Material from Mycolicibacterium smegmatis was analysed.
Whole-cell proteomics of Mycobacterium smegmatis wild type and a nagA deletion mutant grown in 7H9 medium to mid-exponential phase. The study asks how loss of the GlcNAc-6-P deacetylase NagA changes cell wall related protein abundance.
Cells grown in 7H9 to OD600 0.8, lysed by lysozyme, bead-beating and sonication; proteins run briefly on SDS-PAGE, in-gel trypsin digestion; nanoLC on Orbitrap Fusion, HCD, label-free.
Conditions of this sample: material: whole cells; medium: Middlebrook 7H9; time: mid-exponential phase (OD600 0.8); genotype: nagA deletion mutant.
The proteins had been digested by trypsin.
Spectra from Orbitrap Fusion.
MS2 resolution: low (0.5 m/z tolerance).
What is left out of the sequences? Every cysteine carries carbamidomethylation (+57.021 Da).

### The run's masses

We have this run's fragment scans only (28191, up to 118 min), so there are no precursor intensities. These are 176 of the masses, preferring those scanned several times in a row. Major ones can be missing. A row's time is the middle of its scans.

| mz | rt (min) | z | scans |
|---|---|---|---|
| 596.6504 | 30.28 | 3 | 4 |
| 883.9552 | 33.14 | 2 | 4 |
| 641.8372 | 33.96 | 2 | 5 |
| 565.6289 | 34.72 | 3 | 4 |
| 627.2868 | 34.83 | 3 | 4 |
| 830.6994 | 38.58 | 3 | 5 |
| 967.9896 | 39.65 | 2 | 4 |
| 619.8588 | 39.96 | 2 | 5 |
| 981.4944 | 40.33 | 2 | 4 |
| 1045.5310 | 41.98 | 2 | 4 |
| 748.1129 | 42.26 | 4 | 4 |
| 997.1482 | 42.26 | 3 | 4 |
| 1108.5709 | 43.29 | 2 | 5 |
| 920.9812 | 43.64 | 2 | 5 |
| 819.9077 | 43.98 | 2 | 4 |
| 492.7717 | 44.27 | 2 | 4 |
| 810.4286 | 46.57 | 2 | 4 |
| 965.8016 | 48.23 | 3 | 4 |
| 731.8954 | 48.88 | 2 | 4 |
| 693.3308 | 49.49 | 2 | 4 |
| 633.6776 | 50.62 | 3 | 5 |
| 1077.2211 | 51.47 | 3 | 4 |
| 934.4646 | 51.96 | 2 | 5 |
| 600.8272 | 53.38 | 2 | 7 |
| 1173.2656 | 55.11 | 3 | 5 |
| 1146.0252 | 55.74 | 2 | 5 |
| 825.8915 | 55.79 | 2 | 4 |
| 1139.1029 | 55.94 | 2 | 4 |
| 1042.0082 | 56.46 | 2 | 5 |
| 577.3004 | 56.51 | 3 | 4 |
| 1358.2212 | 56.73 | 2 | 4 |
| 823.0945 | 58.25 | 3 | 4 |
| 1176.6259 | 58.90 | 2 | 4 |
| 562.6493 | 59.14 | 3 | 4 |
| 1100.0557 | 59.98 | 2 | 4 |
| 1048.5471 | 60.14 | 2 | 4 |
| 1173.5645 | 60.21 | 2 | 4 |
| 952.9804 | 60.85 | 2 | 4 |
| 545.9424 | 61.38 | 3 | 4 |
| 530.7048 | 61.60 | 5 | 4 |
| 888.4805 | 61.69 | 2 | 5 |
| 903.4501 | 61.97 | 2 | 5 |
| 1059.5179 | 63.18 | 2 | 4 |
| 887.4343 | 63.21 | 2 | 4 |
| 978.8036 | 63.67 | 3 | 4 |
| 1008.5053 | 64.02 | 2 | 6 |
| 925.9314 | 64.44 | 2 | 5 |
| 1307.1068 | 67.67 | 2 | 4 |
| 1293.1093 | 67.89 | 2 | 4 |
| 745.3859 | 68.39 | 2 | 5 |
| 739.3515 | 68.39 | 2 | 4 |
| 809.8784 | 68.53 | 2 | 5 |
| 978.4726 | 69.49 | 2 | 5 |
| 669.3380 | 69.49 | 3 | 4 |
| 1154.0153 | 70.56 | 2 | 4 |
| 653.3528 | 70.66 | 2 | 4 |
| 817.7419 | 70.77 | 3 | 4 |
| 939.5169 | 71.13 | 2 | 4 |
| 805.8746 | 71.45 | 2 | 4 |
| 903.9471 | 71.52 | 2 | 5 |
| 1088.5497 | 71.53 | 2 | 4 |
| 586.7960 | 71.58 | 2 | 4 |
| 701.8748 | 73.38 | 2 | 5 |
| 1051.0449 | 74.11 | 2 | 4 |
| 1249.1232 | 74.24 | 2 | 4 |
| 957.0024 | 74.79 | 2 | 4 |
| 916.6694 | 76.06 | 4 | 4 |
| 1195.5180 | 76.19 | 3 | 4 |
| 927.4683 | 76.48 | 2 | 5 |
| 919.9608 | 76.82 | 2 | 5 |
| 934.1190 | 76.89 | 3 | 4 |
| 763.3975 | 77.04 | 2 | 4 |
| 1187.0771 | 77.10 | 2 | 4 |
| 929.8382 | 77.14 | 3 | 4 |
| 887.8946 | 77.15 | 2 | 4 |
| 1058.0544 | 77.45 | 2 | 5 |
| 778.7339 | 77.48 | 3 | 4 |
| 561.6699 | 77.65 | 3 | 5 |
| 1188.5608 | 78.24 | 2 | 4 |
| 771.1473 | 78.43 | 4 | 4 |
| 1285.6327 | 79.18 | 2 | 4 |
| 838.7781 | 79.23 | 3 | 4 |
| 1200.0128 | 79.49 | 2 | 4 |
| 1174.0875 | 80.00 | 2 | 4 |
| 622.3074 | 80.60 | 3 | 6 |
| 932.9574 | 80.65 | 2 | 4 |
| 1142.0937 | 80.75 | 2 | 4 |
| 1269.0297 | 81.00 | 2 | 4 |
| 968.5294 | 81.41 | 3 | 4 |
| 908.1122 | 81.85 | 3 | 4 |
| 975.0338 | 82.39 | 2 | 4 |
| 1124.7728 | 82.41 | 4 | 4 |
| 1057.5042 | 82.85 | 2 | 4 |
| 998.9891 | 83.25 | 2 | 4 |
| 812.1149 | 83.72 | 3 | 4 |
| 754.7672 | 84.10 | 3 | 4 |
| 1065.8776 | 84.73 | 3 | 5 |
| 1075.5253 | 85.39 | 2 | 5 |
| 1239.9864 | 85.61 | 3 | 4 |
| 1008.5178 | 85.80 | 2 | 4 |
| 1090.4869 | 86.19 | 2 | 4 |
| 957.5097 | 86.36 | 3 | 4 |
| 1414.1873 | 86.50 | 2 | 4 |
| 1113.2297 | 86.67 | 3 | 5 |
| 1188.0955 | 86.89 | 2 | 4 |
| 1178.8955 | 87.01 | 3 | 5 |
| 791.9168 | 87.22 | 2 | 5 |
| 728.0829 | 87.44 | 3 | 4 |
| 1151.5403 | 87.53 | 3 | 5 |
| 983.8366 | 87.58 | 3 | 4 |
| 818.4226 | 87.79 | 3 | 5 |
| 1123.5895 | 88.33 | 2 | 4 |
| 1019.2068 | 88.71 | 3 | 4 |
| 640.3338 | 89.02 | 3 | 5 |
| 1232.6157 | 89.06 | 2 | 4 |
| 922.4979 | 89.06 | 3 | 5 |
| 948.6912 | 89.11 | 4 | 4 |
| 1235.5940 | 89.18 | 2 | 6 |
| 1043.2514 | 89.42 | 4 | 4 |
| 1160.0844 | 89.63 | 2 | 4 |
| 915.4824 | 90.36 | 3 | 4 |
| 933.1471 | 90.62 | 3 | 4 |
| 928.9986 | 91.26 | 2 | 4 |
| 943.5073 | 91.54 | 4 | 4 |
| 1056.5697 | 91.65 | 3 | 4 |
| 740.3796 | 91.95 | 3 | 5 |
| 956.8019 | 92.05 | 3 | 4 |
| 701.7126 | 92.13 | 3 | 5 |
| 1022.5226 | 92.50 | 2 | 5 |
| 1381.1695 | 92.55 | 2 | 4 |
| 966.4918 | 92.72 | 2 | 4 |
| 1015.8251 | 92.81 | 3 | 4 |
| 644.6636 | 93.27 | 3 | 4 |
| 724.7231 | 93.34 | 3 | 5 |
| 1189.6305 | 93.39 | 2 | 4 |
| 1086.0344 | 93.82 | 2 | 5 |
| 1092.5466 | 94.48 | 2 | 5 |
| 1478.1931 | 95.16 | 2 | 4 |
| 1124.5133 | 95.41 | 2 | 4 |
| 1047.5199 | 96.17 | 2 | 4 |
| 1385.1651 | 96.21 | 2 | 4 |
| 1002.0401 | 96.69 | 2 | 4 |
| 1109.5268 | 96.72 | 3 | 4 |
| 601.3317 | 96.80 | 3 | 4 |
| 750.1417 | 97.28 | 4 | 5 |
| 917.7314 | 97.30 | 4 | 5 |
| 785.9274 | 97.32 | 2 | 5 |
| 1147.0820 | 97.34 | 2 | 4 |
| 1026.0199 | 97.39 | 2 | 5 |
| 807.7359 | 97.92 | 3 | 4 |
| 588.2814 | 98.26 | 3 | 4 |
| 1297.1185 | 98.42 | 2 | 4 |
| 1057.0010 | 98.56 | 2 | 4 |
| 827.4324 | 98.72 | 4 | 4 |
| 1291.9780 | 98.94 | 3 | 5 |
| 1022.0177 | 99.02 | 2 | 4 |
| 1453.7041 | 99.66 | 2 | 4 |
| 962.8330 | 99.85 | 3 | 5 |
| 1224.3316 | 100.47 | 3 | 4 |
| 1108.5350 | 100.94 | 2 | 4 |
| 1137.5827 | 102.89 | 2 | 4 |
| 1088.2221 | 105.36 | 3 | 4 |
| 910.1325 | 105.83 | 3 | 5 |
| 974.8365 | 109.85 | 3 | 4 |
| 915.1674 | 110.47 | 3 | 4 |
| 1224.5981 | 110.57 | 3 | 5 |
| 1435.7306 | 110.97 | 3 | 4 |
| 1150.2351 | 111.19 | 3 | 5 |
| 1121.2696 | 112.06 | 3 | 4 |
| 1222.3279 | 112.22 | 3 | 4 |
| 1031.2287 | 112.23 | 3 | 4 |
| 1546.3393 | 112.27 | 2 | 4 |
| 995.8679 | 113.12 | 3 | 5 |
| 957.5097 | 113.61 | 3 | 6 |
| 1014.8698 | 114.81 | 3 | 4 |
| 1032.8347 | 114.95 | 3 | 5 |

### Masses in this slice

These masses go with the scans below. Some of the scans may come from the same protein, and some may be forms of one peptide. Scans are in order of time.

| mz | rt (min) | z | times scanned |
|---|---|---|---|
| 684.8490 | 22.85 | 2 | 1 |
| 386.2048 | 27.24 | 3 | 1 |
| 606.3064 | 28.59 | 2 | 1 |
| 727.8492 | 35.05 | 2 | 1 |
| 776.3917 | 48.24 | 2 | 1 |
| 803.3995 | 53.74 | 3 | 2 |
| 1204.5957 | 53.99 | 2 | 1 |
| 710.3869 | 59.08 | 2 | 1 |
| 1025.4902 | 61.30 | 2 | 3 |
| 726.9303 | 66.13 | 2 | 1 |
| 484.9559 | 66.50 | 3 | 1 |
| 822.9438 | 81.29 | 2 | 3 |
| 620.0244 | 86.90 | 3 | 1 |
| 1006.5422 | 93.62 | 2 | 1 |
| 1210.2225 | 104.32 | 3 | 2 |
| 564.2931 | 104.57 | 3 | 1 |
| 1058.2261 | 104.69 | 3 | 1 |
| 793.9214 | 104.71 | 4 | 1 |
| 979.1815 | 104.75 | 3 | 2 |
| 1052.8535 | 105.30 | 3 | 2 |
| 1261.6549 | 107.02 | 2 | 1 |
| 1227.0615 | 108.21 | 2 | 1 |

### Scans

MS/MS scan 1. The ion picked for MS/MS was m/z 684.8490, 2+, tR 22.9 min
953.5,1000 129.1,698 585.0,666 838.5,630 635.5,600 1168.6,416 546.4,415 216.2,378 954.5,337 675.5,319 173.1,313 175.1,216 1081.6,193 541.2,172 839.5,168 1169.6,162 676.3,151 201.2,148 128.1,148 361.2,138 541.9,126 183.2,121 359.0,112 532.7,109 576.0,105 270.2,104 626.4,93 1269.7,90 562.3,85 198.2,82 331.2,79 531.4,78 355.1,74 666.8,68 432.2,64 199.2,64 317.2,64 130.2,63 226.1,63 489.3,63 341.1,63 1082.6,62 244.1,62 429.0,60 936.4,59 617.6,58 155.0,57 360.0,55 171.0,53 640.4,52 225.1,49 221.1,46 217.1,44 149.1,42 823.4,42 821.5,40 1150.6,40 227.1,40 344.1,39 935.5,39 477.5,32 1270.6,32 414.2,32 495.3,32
Assignments: {"y1": 175.1, "y2": 361.2, "y3": 489.3, "y4": 546.4, "y5": 675.5, "y6": 838.5, "y7": 953.5, "y7++": 477.5, "y8": 1081.6, "y8++": 541.2, "y9": 1168.6, "y9++": 585.0, "y10": 1269.7, "y10++": 635.5, "b2": 201.2, "b5": 531.4, "b7": 823.4, "y2-NH3": 344.1, "y6-NH3": 821.5, "y7-H2O": 935.5, "y7-NH3": 936.4, "y9-H2O": 1150.6, "y9-H2O++": 576.0, "y10-H2O++": 626.4, "b2-H2O": 183.2, "b3-H2O": 270.2, "a2": 173.1, "y5 M+1": 676.3, "y6 M+1": 839.5, "y7 M+1": 954.5, "y8 M+1": 1082.6, "y9 M+1": 1169.6, "y10 M+1": 1270.6}
ID: VTSKDYEGKWR [0.99]
Protein: Alkyl hydroperoxide reductase C (MSMEG_4891, A0R1V9)

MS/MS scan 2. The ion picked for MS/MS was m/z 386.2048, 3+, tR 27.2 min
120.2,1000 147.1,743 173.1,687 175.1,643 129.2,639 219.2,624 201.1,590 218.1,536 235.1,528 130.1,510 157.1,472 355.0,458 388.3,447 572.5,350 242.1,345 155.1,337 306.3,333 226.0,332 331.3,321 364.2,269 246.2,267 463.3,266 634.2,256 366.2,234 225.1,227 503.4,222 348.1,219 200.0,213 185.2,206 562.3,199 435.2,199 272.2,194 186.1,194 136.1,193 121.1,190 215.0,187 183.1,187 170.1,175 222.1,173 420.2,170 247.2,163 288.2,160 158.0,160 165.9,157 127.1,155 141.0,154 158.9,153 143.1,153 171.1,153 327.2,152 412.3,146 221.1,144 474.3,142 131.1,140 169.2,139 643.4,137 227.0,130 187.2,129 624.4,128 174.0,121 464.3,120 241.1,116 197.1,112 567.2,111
Assignments: {"y1": 147.1, "y2": 246.2, "y4": 474.3, "y6++": 355.0, "y7++": 412.3, "y1-H2O": 129.2, "a2": 219.2, "y5++ or a3": 306.3, "imm. F": 120.2}
ID: FVSDPHEVVK [0.99]
Protein: RNA binding protein, contains S1 domain (Putative transcriptional accessory protein, RNA binding) (MSMEI_2765, I7G9M1)

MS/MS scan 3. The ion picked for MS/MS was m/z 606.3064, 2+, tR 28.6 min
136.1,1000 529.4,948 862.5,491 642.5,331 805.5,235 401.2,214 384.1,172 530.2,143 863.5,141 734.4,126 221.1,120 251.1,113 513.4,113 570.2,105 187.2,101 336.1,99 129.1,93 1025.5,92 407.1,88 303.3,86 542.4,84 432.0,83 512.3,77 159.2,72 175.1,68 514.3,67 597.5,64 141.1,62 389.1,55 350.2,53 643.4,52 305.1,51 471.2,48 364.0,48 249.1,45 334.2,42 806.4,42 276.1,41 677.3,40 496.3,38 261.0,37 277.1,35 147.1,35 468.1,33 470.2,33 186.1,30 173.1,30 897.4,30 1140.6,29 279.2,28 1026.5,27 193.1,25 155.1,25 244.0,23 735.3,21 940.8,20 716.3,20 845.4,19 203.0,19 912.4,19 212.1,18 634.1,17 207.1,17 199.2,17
Assignments: {"y1": 147.1, "y2": 303.3, "y4": 529.4, "y5": 642.5, "y6": 805.5, "y7": 862.5, "y8": 1025.5, "y8++": 513.4, "y9": 1140.6, "b2": 187.2, "b3": 350.2, "b4": 407.1, "b5": 570.2, "y1-H2O": 129.1, "y4-NH3": 512.3, "b4-H2O": 389.1, "a2": 159.2, "y7++ or y3": 432.0, "p-H2O++": 597.5, "imm. Y": 136.1, "y4 M+1": 530.2, "y5 M+1": 643.4, "y6 M+1": 806.4, "y7 M+1": 863.5, "y8 M+1": 1026.5}
ID: ADYGYIPERK [0.99]
Protein: Glycerate kinase (MSMEG_2528, A0QVC7)

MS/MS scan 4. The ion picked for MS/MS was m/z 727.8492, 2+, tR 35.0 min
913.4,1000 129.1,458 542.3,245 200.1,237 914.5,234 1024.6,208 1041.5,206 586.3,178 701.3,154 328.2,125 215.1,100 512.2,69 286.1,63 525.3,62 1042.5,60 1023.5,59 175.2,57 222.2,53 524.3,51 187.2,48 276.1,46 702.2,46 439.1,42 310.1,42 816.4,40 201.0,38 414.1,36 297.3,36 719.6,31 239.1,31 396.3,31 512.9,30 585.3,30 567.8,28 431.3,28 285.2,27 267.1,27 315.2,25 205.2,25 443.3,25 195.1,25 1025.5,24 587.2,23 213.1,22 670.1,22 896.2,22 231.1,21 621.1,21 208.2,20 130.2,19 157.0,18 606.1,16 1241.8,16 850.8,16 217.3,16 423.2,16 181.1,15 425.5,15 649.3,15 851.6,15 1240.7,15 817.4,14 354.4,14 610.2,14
Assignments: {"y1": 175.2, "y2": 276.1, "y3": 423.2, "y4": 586.3, "y5": 701.3, "y6": 816.4, "y7": 913.4, "y8": 1041.5, "y9++": 585.3, "b2": 215.1, "b3": 286.1, "b5": 542.3, "y8-H2O": 1023.5, "y8-NH3": 1024.6, "b4-H2O": 396.3, "b5-H2O": 524.3, "b5-NH3": 525.3, "a2": 187.2, "y4 M+1": 587.2, "y5 M+1": 702.2, "y6 M+1": 817.4, "y7 M+1": 914.5, "y8-NH3 M+1": 1025.5, "y8 M+1": 1042.5}
ID: VDAKQPDDYFTR [0.99]
Protein: Alkyl hydroperoxide reductase C (MSMEG_4891, A0R1V9)

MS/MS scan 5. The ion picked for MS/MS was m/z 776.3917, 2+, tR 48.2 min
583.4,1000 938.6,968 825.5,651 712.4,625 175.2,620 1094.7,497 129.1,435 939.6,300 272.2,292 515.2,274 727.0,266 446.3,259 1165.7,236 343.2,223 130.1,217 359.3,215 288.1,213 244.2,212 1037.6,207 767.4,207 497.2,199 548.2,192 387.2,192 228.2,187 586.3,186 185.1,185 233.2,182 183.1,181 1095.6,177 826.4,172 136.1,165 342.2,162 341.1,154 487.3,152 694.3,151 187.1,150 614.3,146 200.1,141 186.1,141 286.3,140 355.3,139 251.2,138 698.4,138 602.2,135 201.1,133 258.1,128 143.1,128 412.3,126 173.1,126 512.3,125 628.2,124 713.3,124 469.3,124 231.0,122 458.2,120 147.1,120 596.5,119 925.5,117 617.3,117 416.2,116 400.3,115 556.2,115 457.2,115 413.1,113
Assignments: {"y1": 175.2, "y4": 446.3, "y5": 583.4, "y6": 712.4, "y7": 825.5, "y8": 938.6, "y9": 1037.6, "y10": 1094.7, "y11": 1165.7, "y13++": 698.4, "y14++": 727.0, "b3": 272.2, "b4": 387.2, "b5": 458.2, "b6": 515.2, "b7": 614.3, "b6-H2O": 497.2, "a2": 129.1, "a3": 244.2, "a4": 359.3, "a6": 487.3, "a7": 586.3, "p-H2O++": 767.4, "y6 M+1": 713.3, "y7 M+1": 826.4, "y8 M+1": 939.6, "y10 M+1": 1095.6}
ID: VGDDAGVLLEHGVDR [0.99]
Protein: Glycerate kinase (MSMEG_2528, A0QVC7)

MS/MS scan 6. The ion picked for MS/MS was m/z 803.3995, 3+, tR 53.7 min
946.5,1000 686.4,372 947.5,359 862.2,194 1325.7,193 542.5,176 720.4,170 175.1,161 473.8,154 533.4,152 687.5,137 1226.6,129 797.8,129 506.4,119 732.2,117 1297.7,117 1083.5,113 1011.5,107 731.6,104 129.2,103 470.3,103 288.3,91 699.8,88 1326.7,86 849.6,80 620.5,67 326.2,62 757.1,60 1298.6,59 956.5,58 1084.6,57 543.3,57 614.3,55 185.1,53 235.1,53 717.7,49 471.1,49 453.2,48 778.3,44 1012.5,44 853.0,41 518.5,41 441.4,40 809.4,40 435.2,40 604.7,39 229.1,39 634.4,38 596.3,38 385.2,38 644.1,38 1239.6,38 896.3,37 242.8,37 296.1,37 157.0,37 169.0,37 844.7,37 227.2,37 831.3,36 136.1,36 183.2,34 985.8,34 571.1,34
Assignments: {"y1": 175.1, "y4": 470.3, "y6": 720.4, "y7": 849.6, "y8": 946.5, "y8++": 473.8, "y9": 1083.5, "y9++": 542.5, "y11": 1239.6, "y11++": 620.5, "y13++": 699.8, "y14++": 757.1, "y16++": 862.2, "b3": 385.2, "b5": 571.1, "b6": 686.4, "b8": 896.3, "b9": 1011.5, "b9++": 506.4, "b12": 1226.6, "b13": 1325.7, "b14++": 732.2, "y1-H2O": 157.0, "y4-NH3": 453.2, "y16-H2O++": 853.0, "p-H2O+++": 797.8, "imm. Y": 136.1, "b6 M+1": 687.5, "y8 M+1": 947.5, "y9 M+1": 1084.6}
ID: IRDGEDPLDASGVHPESYPVVR [0.99]
Protein: RNA binding protein, contains S1 domain (Putative transcriptional accessory protein, RNA binding) (MSMEI_2765, I7G9M1)

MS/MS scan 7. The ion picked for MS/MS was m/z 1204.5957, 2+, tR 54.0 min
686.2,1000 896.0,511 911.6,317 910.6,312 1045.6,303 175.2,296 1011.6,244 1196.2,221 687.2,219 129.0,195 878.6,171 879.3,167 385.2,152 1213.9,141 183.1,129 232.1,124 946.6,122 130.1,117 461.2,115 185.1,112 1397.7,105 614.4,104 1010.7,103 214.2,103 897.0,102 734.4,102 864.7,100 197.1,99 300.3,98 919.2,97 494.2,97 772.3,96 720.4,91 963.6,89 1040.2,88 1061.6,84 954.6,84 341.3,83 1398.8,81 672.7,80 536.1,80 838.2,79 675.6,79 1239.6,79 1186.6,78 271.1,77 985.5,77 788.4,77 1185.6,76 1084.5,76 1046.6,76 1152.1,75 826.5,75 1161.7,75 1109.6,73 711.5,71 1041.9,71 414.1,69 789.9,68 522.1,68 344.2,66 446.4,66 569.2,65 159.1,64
The same neutral mass as scan 6, in a different charge state and at about the same time. Recurring here: that scan's b3, b6, b9, y1, y6, y8 and y11.
Assignments: {"y1": 175.2, "y6": 720.4, "y8": 946.6, "y11": 1239.6, "y13": 1397.7, "b3": 385.2, "b6": 686.2, "b9": 1011.6, "y17-H2O++": 910.6, "b8-H2O": 878.6, "b8-NH3": 879.3, "a4": 414.1, "b6 M+1": 687.2, "y13 M+1": 1398.8}
ID: IRDGEDPLDASGVHPESYPVVR [0.90]
Protein: RNA binding protein, contains S1 domain (Putative transcriptional accessory protein, RNA binding) (MSMEI_2765, I7G9M1)

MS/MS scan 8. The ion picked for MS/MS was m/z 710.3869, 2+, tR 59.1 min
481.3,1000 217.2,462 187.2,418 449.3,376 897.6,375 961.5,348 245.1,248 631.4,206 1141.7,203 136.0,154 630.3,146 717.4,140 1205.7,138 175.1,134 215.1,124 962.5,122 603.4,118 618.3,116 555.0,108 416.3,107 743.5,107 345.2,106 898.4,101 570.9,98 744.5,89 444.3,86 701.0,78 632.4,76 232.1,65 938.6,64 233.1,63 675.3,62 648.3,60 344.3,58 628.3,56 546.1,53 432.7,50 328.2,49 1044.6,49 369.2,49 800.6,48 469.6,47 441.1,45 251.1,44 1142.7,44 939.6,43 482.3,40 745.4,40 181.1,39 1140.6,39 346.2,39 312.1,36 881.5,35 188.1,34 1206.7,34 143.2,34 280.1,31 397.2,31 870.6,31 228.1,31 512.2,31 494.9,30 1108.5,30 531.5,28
Assignments: {"y1": 175.1, "y3": 416.3, "y4": 531.5, "y5": 618.3, "y6": 717.4, "y8": 961.5, "y8++": 481.3, "y9": 1108.5, "y9++": 555.0, "y10": 1205.7, "y10++": 603.4, "b2": 215.1, "b3": 312.1, "a2": 187.2, "y8 M+1": 962.5, "y10 M+1": 1206.7}
ID: TLPFPM[+15.9949]VSDLKR [0.99]
Protein: Alkyl hydroperoxide reductase C (MSMEG_4891, A0R1V9)

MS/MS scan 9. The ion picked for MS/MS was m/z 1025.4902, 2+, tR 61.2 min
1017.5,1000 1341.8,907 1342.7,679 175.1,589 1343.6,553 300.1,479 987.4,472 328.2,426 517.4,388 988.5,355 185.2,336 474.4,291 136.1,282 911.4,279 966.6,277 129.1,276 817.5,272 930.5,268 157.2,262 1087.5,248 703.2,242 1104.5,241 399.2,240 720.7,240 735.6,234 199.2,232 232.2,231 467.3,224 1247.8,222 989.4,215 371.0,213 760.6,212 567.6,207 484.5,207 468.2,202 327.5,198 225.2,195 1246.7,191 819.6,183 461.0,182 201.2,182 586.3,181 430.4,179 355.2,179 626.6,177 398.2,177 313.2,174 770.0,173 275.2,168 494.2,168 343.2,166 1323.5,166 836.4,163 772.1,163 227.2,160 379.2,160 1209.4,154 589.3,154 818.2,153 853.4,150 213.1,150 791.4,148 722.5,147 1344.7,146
Assignments: {"y2": 275.2, "y5": 735.6, "y7": 966.6, "y10": 1323.5, "y12++": 770.0, "b2": 213.1, "b3": 328.2, "b4": 399.2, "y1-H2O": 129.1, "b5-H2O": 494.2, "a2": 185.2, "a3": 300.1, "a5": 484.5}
ID: VLDALQSDELCACNWKK [0.99]
Protein: Alkyl hydroperoxide reductase C (MSMEG_4891, A0R1V9)

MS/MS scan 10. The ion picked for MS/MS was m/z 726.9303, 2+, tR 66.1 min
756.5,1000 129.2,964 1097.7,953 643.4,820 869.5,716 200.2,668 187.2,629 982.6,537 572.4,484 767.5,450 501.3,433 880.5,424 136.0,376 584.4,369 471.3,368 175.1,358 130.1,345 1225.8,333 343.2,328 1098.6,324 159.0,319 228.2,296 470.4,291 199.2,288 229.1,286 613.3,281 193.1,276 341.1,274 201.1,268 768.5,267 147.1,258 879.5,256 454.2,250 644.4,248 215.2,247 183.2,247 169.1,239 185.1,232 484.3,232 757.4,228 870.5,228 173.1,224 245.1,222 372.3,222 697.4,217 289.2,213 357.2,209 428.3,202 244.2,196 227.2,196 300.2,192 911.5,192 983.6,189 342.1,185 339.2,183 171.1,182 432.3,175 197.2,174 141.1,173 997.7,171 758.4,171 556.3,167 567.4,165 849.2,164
Assignments: {"y1": 175.1, "y5": 501.3, "y6": 572.4, "y7": 643.4, "y8": 756.5, "y9": 869.5, "y10": 982.6, "y11": 1097.7, "y12": 1225.8, "y12++": 613.3, "b2": 228.2, "b4": 471.3, "b5": 584.4, "b6": 697.4, "y5-NH3": 484.3, "b3-NH3": 339.2, "b4-NH3": 454.2, "b5-NH3": 567.4, "a2": 200.2, "a5": 556.3, "y7 M+1": 644.4, "y8 M+1": 757.4, "y9 M+1": 870.5, "y10 M+1": 983.6, "y11 M+1": 1098.6}
ID: NLKDLLLAAPAGTR [0.99]
Protein: RNA binding protein, contains S1 domain (Putative transcriptional accessory protein, RNA binding) (MSMEI_2765, I7G9M1)

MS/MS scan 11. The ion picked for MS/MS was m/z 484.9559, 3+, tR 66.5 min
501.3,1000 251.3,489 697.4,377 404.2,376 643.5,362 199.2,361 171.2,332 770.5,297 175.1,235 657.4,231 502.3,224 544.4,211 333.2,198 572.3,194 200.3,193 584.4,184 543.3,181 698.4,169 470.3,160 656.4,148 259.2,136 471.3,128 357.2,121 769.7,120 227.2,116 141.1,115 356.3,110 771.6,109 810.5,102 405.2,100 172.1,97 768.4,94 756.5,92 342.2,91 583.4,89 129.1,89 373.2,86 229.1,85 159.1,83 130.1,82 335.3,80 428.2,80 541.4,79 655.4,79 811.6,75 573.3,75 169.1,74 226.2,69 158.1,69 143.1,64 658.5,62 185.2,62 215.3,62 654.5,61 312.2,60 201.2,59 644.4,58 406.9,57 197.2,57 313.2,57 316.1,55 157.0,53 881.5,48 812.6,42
The same neutral mass as scan 10, at another charge and at about the same time. Shared peaks include that scan's b5, b6, y1, y5, y6, y7 and y8.
Assignments: {"y1": 175.1, "y3": 333.2, "y4": 404.2, "y5": 501.3, "y5++": 251.3, "y6": 572.3, "y7": 643.5, "y8": 756.5, "b3": 356.3, "b5": 584.4, "b6": 697.4, "b7": 810.5, "b8": 881.5, "y1-NH3": 158.1, "y3-NH3": 316.1, "y4 M+1": 405.2, "y5 M+1": 502.3, "y6 M+1": 573.3, "y7 M+1": 644.4, "b6 M+1": 698.4}
ID: NLKDLLLAAPAGTR [0.99]
Protein: RNA binding protein, contains S1 domain (Putative transcriptional accessory protein, RNA binding) (MSMEI_2765, I7G9M1)

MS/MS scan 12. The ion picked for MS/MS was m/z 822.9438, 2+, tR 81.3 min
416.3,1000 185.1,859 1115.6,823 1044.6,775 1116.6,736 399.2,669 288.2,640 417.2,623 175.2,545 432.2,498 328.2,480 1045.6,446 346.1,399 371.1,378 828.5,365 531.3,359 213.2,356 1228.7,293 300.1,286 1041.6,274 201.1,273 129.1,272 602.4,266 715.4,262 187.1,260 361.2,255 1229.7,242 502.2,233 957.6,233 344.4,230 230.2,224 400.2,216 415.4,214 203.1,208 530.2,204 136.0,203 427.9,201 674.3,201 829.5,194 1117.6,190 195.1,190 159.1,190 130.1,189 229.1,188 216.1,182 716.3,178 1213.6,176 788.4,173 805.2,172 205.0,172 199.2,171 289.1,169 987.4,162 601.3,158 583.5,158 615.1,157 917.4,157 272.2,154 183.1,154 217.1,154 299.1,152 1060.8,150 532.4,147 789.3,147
Assignments: {"y3": 416.3, "y4": 531.3, "y5": 602.4, "y6": 715.4, "y7": 828.5, "y8": 957.6, "y9": 1044.6, "y10": 1115.6, "y11": 1228.7, "y11++": 615.1, "b3": 346.1, "b5": 530.2, "b6": 601.3, "y1-H2O": 129.1, "b2-H2O": 213.2, "b3-H2O": 328.2, "b4-H2O": 399.2, "a2": 203.1, "a5": 502.2, "b4-H2O M+1": 400.2, "y4 M+1": 532.4, "y7 M+1": 829.5, "y9 M+1": 1045.6, "y10 M+1": 1116.6, "y11 M+1": 1229.7}
ID: ETDALASELIADIRK [0.99]
Protein: RNA binding protein, contains S1 domain (Putative transcriptional accessory protein, RNA binding) (MSMEI_2765, I7G9M1)

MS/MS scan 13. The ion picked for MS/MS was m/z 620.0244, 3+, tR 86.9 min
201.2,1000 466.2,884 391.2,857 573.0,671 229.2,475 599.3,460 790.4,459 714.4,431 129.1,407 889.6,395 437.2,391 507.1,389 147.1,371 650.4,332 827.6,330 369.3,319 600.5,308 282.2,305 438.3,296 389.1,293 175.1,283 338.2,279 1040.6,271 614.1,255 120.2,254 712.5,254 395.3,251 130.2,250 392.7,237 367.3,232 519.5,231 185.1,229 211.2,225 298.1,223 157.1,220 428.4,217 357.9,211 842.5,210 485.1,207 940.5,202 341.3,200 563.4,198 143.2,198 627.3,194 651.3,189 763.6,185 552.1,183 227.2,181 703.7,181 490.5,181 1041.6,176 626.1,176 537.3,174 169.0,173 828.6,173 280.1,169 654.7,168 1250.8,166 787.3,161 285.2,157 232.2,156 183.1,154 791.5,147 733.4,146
Assignments: {"y1": 147.1, "y3": 391.2, "y5": 627.3, "y6": 714.4, "y6++": 357.9, "y7": 827.6, "y10": 1040.6, "y12": 1250.8, "y12++": 626.1, "b2": 143.2, "b6": 537.3, "y1-H2O": 129.1, "b13++ or y17+++": 573.0, "p-H2O+++": 614.1, "y7 M+1": 828.6, "y10 M+1": 1041.6}
ID: AAPPSLAPIGGVLSHVPFK [0.99]
Protein: Long-chain-fatty-acid--CoA ligase FadD13 (fadD2, I7G3K8)

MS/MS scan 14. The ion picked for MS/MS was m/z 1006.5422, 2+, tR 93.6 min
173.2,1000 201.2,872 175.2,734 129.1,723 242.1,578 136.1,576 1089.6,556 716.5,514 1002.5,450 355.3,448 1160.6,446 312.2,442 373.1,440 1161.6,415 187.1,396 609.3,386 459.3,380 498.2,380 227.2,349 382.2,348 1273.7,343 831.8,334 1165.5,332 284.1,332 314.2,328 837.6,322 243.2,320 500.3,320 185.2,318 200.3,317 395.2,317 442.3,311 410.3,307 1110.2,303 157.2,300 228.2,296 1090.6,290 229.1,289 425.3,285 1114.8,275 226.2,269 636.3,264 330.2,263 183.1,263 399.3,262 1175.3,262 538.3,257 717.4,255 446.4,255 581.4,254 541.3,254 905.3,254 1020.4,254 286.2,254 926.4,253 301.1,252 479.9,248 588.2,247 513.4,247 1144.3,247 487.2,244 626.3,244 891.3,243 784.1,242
Assignments: {"y1": 175.2, "y7": 716.5, "y10": 1002.5, "y11": 1089.6, "y12": 1160.6, "y13": 1273.7, "b2": 242.1, "b3": 355.3, "b6": 626.3, "y1-H2O": 157.2, "b5-NH3": 538.3, "b6-NH3": 609.3, "y7 M+1": 717.4, "y11 M+1": 1090.6}
ID: QLLEAALLASGNDAANTLAR [0.99]
Protein: D-alanyl-D-alanine carboxypeptidase (MSMEG_2433, A0QV35)

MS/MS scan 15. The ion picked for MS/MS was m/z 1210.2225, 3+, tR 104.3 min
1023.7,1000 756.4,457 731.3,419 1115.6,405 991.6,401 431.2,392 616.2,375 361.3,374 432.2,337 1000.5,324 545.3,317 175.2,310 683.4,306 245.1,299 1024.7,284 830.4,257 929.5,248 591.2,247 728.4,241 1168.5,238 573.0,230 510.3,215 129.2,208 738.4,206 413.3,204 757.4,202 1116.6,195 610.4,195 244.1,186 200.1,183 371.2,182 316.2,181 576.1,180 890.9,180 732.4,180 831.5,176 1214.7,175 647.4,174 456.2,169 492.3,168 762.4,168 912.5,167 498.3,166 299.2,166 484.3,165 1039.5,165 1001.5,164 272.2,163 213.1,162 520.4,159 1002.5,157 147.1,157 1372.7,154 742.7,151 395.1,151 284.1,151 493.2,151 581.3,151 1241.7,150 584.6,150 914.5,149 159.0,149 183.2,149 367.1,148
Assignments: {"y1": 175.2, "y3": 361.3, "y4": 432.2, "y5": 545.3, "y6": 616.2, "y7": 731.3, "y8": 830.4, "y9": 929.5, "y10": 1000.5, "y11": 1115.6, "y12": 1214.7, "y14": 1372.7, "y21++": 1023.7, "b5": 510.3, "b7": 756.4, "b10": 1039.5, "b10++": 520.4, "b11": 1168.5, "b17++": 914.5, "y9-NH3": 912.5, "b6-H2O": 591.2, "b7-H2O": 738.4, "a2": 159.0, "a6": 581.3, "a7": 728.4, "y7 M+1": 732.4, "b7 M+1": 757.4, "y8 M+1": 831.5, "y10 M+1": 1001.5, "y11 M+1": 1116.6}
ID: EGVHSVFPDAECVGVPM[+15.9949]ADGGEGTVDAVVDALAGER [0.99]
Protein: Glycerate kinase (MSMEG_2528, A0QVC7)

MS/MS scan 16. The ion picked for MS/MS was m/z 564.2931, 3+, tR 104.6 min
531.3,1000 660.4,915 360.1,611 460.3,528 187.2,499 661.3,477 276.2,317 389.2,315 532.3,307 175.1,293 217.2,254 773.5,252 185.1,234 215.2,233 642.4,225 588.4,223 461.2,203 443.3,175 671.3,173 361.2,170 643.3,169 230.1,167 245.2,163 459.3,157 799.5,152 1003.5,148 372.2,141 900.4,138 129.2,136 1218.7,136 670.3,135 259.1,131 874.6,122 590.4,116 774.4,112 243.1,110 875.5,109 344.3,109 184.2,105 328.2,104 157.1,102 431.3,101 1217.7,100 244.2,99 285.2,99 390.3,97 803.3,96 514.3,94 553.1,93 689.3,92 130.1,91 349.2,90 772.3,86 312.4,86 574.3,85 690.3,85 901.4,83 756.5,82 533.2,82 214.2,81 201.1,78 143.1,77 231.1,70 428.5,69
Assignments: {"y1": 175.1, "y2": 276.2, "y3": 389.2, "y4": 460.3, "y5": 531.3, "y6": 660.4, "y7": 773.5, "y8": 874.6, "y9": 1003.5, "y11": 1217.7, "b2": 129.2, "b3": 230.1, "y1-H2O": 157.1, "y2-NH3": 259.1, "y3-NH3": 372.2, "y5-NH3": 514.3, "y6-H2O": 642.4, "b7-H2O": 670.3, "b9-H2O": 900.4, "y3 M+1": 390.3, "y4 M+1": 461.2, "y5 M+1": 532.3, "y6 M+1": 661.3, "y7 M+1": 774.4, "b9-H2O M+1": 901.4}
ID: GATPFDVETLEAALTR [0.99]
Protein: Glycerate kinase (MSMEG_2528, A0QVC7)

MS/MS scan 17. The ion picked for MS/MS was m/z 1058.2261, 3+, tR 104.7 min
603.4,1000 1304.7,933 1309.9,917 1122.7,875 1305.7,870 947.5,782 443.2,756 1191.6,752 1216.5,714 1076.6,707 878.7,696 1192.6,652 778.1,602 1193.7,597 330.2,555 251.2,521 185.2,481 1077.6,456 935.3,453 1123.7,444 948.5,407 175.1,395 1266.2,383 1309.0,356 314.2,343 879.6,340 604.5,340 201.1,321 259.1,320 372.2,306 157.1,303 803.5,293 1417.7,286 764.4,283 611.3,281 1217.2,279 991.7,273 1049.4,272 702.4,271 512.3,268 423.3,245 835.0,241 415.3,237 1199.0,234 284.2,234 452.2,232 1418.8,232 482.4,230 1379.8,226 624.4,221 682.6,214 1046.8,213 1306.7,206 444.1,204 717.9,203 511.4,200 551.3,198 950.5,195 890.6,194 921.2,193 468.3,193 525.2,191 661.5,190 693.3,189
Assignments: {"y1": 175.1, "y5": 603.4, "y6": 702.4, "y7": 803.5, "y8": 890.6, "y9": 947.5, "y10": 1076.6, "y11": 1191.6, "y12": 1304.7, "y13": 1417.7, "y14++": 778.1, "y23++": 1216.5, "y25++": 1309.0, "b2": 185.2, "b3": 314.2, "b4": 443.2, "b13++": 682.6, "b14++": 717.9, "b17++": 878.7, "b18++": 935.3, "b19++": 991.7, "b19+++": 661.5, "b20++": 1049.4, "a4": 415.3, "a2 or y1-H2O": 157.1, "b4 M+1": 444.1, "y5 M+1": 604.5, "y9 M+1": 948.5, "y10 M+1": 1077.6, "y11 M+1": 1192.6, "y12 M+1": 1305.7, "y13 M+1": 1418.8}
ID: LAEELSVGEHQVAAAIHLLDEGSTVPFIAR [0.99]
Protein: RNA binding protein, contains S1 domain (Putative transcriptional accessory protein, RNA binding) (MSMEI_2765, I7G9M1)

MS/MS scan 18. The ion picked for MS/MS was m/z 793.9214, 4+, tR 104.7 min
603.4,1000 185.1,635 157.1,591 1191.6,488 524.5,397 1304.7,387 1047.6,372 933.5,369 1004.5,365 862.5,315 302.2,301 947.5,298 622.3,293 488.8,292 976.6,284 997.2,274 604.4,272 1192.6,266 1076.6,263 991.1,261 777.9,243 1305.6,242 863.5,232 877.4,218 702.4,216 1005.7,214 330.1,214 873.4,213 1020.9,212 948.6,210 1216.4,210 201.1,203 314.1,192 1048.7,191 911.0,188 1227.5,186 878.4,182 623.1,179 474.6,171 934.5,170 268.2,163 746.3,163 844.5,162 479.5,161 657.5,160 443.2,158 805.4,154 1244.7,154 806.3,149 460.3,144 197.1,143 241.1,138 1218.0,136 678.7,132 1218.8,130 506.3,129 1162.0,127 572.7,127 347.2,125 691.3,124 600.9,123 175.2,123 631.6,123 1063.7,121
Same neutral mass as scan 17, in a different charge state and at about the same time. Recurring here: that scan's y5, y6, y9, y10, y11, y12, y14++ and y23++.
Assignments: {"y1": 175.2, "y4": 506.3, "y5": 603.4, "y5++": 302.2, "y6": 702.4, "y9": 947.5, "y10": 1076.6, "y11": 1191.6, "y12": 1304.7, "y14++": 777.9, "y23++": 1216.4, "y26+++": 911.0, "y28+++": 997.2, "b2": 185.1, "b3": 314.1, "b4": 443.2, "b10-H2O": 1047.6, "a2 or y1-H2O": 157.1, "y25+++ or y8-NH3": 873.4, "y5 M+1": 604.4, "y9 M+1": 948.6, "b10-H2O M+1": 1048.7, "y11 M+1": 1192.6, "y12 M+1": 1305.6}
ID: LAEELSVGEHQVAAAIHLLDEGSTVPFIAR [0.99]
Protein: RNA binding protein, contains S1 domain (Putative transcriptional accessory protein, RNA binding) (MSMEI_2765, I7G9M1)

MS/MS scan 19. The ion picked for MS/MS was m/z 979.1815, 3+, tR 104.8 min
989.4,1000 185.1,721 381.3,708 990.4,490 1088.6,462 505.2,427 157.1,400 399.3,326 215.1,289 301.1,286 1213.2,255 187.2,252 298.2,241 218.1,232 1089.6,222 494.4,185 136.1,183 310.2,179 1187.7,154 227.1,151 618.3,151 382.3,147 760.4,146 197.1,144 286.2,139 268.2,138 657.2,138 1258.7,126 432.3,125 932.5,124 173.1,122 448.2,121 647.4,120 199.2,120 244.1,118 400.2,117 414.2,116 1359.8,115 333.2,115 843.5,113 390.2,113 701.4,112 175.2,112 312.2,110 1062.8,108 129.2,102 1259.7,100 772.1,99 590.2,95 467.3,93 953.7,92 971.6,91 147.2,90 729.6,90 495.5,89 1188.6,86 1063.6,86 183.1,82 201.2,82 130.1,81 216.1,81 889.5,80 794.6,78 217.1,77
Assignments: {"y1": 147.2, "y2": 218.1, "y3": 333.2, "y4": 432.3, "y6": 647.4, "y7": 760.4, "y9": 932.5, "y11": 1088.6, "y12": 1187.7, "y13": 1258.7, "y14": 1359.8, "y20++": 1062.8, "b2": 185.1, "b3": 298.2, "b4": 399.3, "y1-H2O": 129.2, "y2-NH3": 201.2, "y4-H2O": 414.2, "b4-H2O": 381.3, "b5-H2O": 494.4, "a2": 157.1, "y10 or y19++": 989.4, "imm. Y": 136.1, "b4-H2O M+1": 382.3, "b4 M+1": 400.2, "y11 M+1": 1089.6, "y13 M+1": 1259.7}
ID: ALLTIGDQFPEYDLTAVVGGDLSKVDAK [0.99]
Protein: Alkyl hydroperoxide reductase C (MSMEG_4891, A0R1V9)

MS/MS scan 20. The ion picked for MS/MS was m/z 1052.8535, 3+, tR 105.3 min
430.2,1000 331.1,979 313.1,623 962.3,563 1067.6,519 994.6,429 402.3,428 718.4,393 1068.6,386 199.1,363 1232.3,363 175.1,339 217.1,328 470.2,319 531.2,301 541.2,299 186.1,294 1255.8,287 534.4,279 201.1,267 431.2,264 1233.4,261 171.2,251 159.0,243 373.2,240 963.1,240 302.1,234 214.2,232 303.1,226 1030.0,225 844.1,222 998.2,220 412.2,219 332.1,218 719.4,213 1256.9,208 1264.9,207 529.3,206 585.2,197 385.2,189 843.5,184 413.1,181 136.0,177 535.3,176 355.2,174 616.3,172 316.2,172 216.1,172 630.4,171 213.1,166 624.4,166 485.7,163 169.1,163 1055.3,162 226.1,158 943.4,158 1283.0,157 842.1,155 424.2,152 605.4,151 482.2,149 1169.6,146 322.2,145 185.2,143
Assignments: {"y1": 175.1, "y2": 322.2, "y4": 534.4, "y5": 605.4, "y6": 718.4, "y9": 1067.6, "y11": 1255.8, "y18++": 1030.0, "b2": 217.1, "b3": 331.1, "b4": 430.2, "b5": 529.3, "b6": 630.4, "b2-H2O": 199.1, "b3-H2O": 313.1, "b4-H2O": 412.2, "a4": 402.3, "y14++ or a9": 843.5, "imm. W": 159.0, "b4 M+1": 431.2, "y6 M+1": 719.4, "y9 M+1": 1068.6, "y11 M+1": 1256.9}
ID: DTNVVTPSGLDAPGM[+15.9949]PFWSTPHDLAVIFR [0.99]
Protein: D-alanyl-D-alanine carboxypeptidase (MSMEG_2433, A0QV35)

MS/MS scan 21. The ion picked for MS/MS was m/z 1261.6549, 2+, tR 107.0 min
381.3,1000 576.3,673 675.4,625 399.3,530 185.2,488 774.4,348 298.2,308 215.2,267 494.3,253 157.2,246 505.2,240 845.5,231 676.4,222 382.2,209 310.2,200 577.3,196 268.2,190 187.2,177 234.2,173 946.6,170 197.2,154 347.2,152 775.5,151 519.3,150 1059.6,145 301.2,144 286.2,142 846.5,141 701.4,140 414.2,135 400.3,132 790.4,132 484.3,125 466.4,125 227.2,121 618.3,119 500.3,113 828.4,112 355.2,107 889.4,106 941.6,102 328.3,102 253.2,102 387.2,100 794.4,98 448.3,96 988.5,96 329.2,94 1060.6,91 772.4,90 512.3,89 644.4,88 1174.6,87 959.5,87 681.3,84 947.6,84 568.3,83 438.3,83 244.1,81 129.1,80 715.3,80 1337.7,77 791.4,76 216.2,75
Relative to scan 19, this peptide measures about 413.23 Da lighter. The peaks in common include scan 19's b2, b3 and b4. Moved by the same mass: scan 19's y6 to 234.2 (y2 here), y7 to 347.2 (y3 here), y9 to 519.3 (y5 here), y11 to 675.4 (y7 here), y12 to 774.4 (y8 here).
Assignments: {"y2": 234.2, "y3": 347.2, "y5": 519.3, "y6": 576.3, "y7": 675.4, "y8": 774.4, "y9": 845.5, "y10": 946.6, "y11": 1059.6, "y12": 1174.6, "y13": 1337.7, "b2": 185.2, "b3": 298.2, "b4": 399.3, "b5": 512.3, "b9": 959.5, "y1-H2O": 129.1, "y9-NH3": 828.4, "b4-H2O": 381.3, "b5-H2O": 494.3, "b8-H2O": 794.4, "b9-H2O": 941.6, "a2": 157.2, "a5": 484.3, "b4-H2O M+1": 382.2, "b4 M+1": 400.3, "y6 M+1": 577.3, "y7 M+1": 676.4, "y8 M+1": 775.5, "y9 M+1": 846.5, "y10 M+1": 947.6, "y11 M+1": 1060.6}
ID: ALLTIGDQFPEYDLTAVVGGDLSK [0.99]
Protein: Alkyl hydroperoxide reductase C (MSMEG_4891, A0R1V9)

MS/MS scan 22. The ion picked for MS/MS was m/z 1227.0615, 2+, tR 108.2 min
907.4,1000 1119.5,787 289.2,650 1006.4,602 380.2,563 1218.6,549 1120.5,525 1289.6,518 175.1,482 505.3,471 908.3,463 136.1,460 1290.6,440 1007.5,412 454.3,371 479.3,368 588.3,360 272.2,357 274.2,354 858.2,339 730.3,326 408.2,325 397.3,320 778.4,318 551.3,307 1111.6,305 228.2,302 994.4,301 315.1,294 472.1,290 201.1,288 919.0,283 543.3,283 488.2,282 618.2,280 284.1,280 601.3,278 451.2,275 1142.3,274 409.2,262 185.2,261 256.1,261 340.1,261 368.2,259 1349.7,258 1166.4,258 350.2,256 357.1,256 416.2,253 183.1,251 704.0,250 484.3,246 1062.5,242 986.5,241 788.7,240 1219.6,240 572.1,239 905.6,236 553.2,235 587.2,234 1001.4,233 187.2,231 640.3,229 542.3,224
Assignments: {"y1": 175.1, "y8": 994.4, "b2": 187.2, "y4-NH3": 472.1, "b6-H2O": 587.2, "y17++ or a9": 1006.4, "imm. Y": 136.1}
ID: EGGPTYWDQAAGLLDWGFAQDR [0.35]
Protein: D-alanyl-D-alanine carboxypeptidase (MSMEG_2433, A0QV35), if the peptide is right

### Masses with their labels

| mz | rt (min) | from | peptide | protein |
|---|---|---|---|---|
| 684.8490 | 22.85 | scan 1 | VTSKDYEGKWR | MSMEG_4891 |
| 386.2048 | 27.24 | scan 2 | FVSDPHEVVK | RNA binding protein, contains S1 domain (Putative transcriptional accessory protein, RNA binding) (I7G9M1) |
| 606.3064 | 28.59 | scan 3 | ADYGYIPERK | Glycerate kinase (A0QVC7) |
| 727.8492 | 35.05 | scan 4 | VDAKQPDDYFTR | MSMEG_4891 |
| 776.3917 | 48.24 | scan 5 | VGDDAGVLLEHGVDR | Glycerate kinase (A0QVC7) |
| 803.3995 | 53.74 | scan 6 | IRDGEDPLDASGVHPESYPVVR | RNA binding protein, contains S1 domain (Putative transcriptional accessory protein, RNA binding) (I7G9M1) |
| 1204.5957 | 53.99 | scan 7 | IRDGEDPLDASGVHPESYPVVR | RNA binding protein, contains S1 domain (Putative transcriptional accessory protein, RNA binding) (I7G9M1) |
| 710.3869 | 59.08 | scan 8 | TLPFPM[+15.9949]VSDLKR | MSMEG_4891 |
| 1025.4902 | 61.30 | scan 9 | VLDALQSDELCACNWKK | MSMEG_4891 |
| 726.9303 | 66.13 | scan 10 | NLKDLLLAAPAGTR | RNA binding protein, contains S1 domain (Putative transcriptional accessory protein, RNA binding) (I7G9M1) |
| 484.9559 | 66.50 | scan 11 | NLKDLLLAAPAGTR | RNA binding protein, contains S1 domain (Putative transcriptional accessory protein, RNA binding) (I7G9M1) |
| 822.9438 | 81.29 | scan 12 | ETDALASELIADIRK | RNA binding protein, contains S1 domain (Putative transcriptional accessory protein, RNA binding) (I7G9M1) |
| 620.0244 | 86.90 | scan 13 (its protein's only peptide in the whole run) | AAPPSLAPIGGVLSHVPFK | fadD2 (rests on one peptide) |
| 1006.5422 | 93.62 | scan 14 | QLLEAALLASGNDAANTLAR | D-alanyl-D-alanine carboxypeptidase (A0QV35) |
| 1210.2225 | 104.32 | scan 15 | EGVHSVFPDAECVGVPM[+15.9949]ADGGEGTVDAVVDALAGER | Glycerate kinase (A0QVC7) |
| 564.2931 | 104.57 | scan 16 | GATPFDVETLEAALTR | Glycerate kinase (A0QVC7) |
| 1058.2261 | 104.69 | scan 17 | LAEELSVGEHQVAAAIHLLDEGSTVPFIAR | RNA binding protein, contains S1 domain (Putative transcriptional accessory protein, RNA binding) (I7G9M1) |
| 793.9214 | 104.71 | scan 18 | LAEELSVGEHQVAAAIHLLDEGSTVPFIAR | RNA binding protein, contains S1 domain (Putative transcriptional accessory protein, RNA binding) (I7G9M1) |
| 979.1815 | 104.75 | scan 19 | ALLTIGDQFPEYDLTAVVGGDLSKVDAK | MSMEG_4891 |
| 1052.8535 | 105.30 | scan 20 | DTNVVTPSGLDAPGM[+15.9949]PFWSTPHDLAVIFR | D-alanyl-D-alanine carboxypeptidase (A0QV35) |
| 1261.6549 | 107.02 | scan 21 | ALLTIGDQFPEYDLTAVVGGDLSK | MSMEG_4891 |
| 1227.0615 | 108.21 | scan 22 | EGGPTYWDQAAGLLDWGFAQDR (only a guess) | D-alanyl-D-alanine carboxypeptidase (A0QV35), if the peptide is right |

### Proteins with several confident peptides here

- Scans 1, 4, 8, 9, 19 and 21: 6 peptides of Alkyl hydroperoxide reductase C (MSMEG_4891, A0R1V9). These scans cover residues 2-48, 105-116 and 164-180 of its 195 residues.
- Scans 2, 6, 7, 10, 11, 12, 17 and 18: 5 peptides of RNA binding protein, contains S1 domain (Putative transcriptional accessory protein, RNA binding) (MSMEI_2765, I7G9M1). These scans cover residues 21-50, 320-333, 401-415, 567-588 and 698-707 of its 800 residues.
- Scans 3, 5, 15 and 16: 4 peptides of Glycerate kinase (MSMEG_2528, A0QVC7). These scans cover residues 25-60, 75-84, 213-228 and 326-340 of its 374 residues.
- Scans 14 and 20: 2 peptides of D-alanyl-D-alanine carboxypeptidase (MSMEG_2433, A0QV35). These scans cover residues 120-139 and 162-190 of its 296 residues. Scan 22 may belong here too.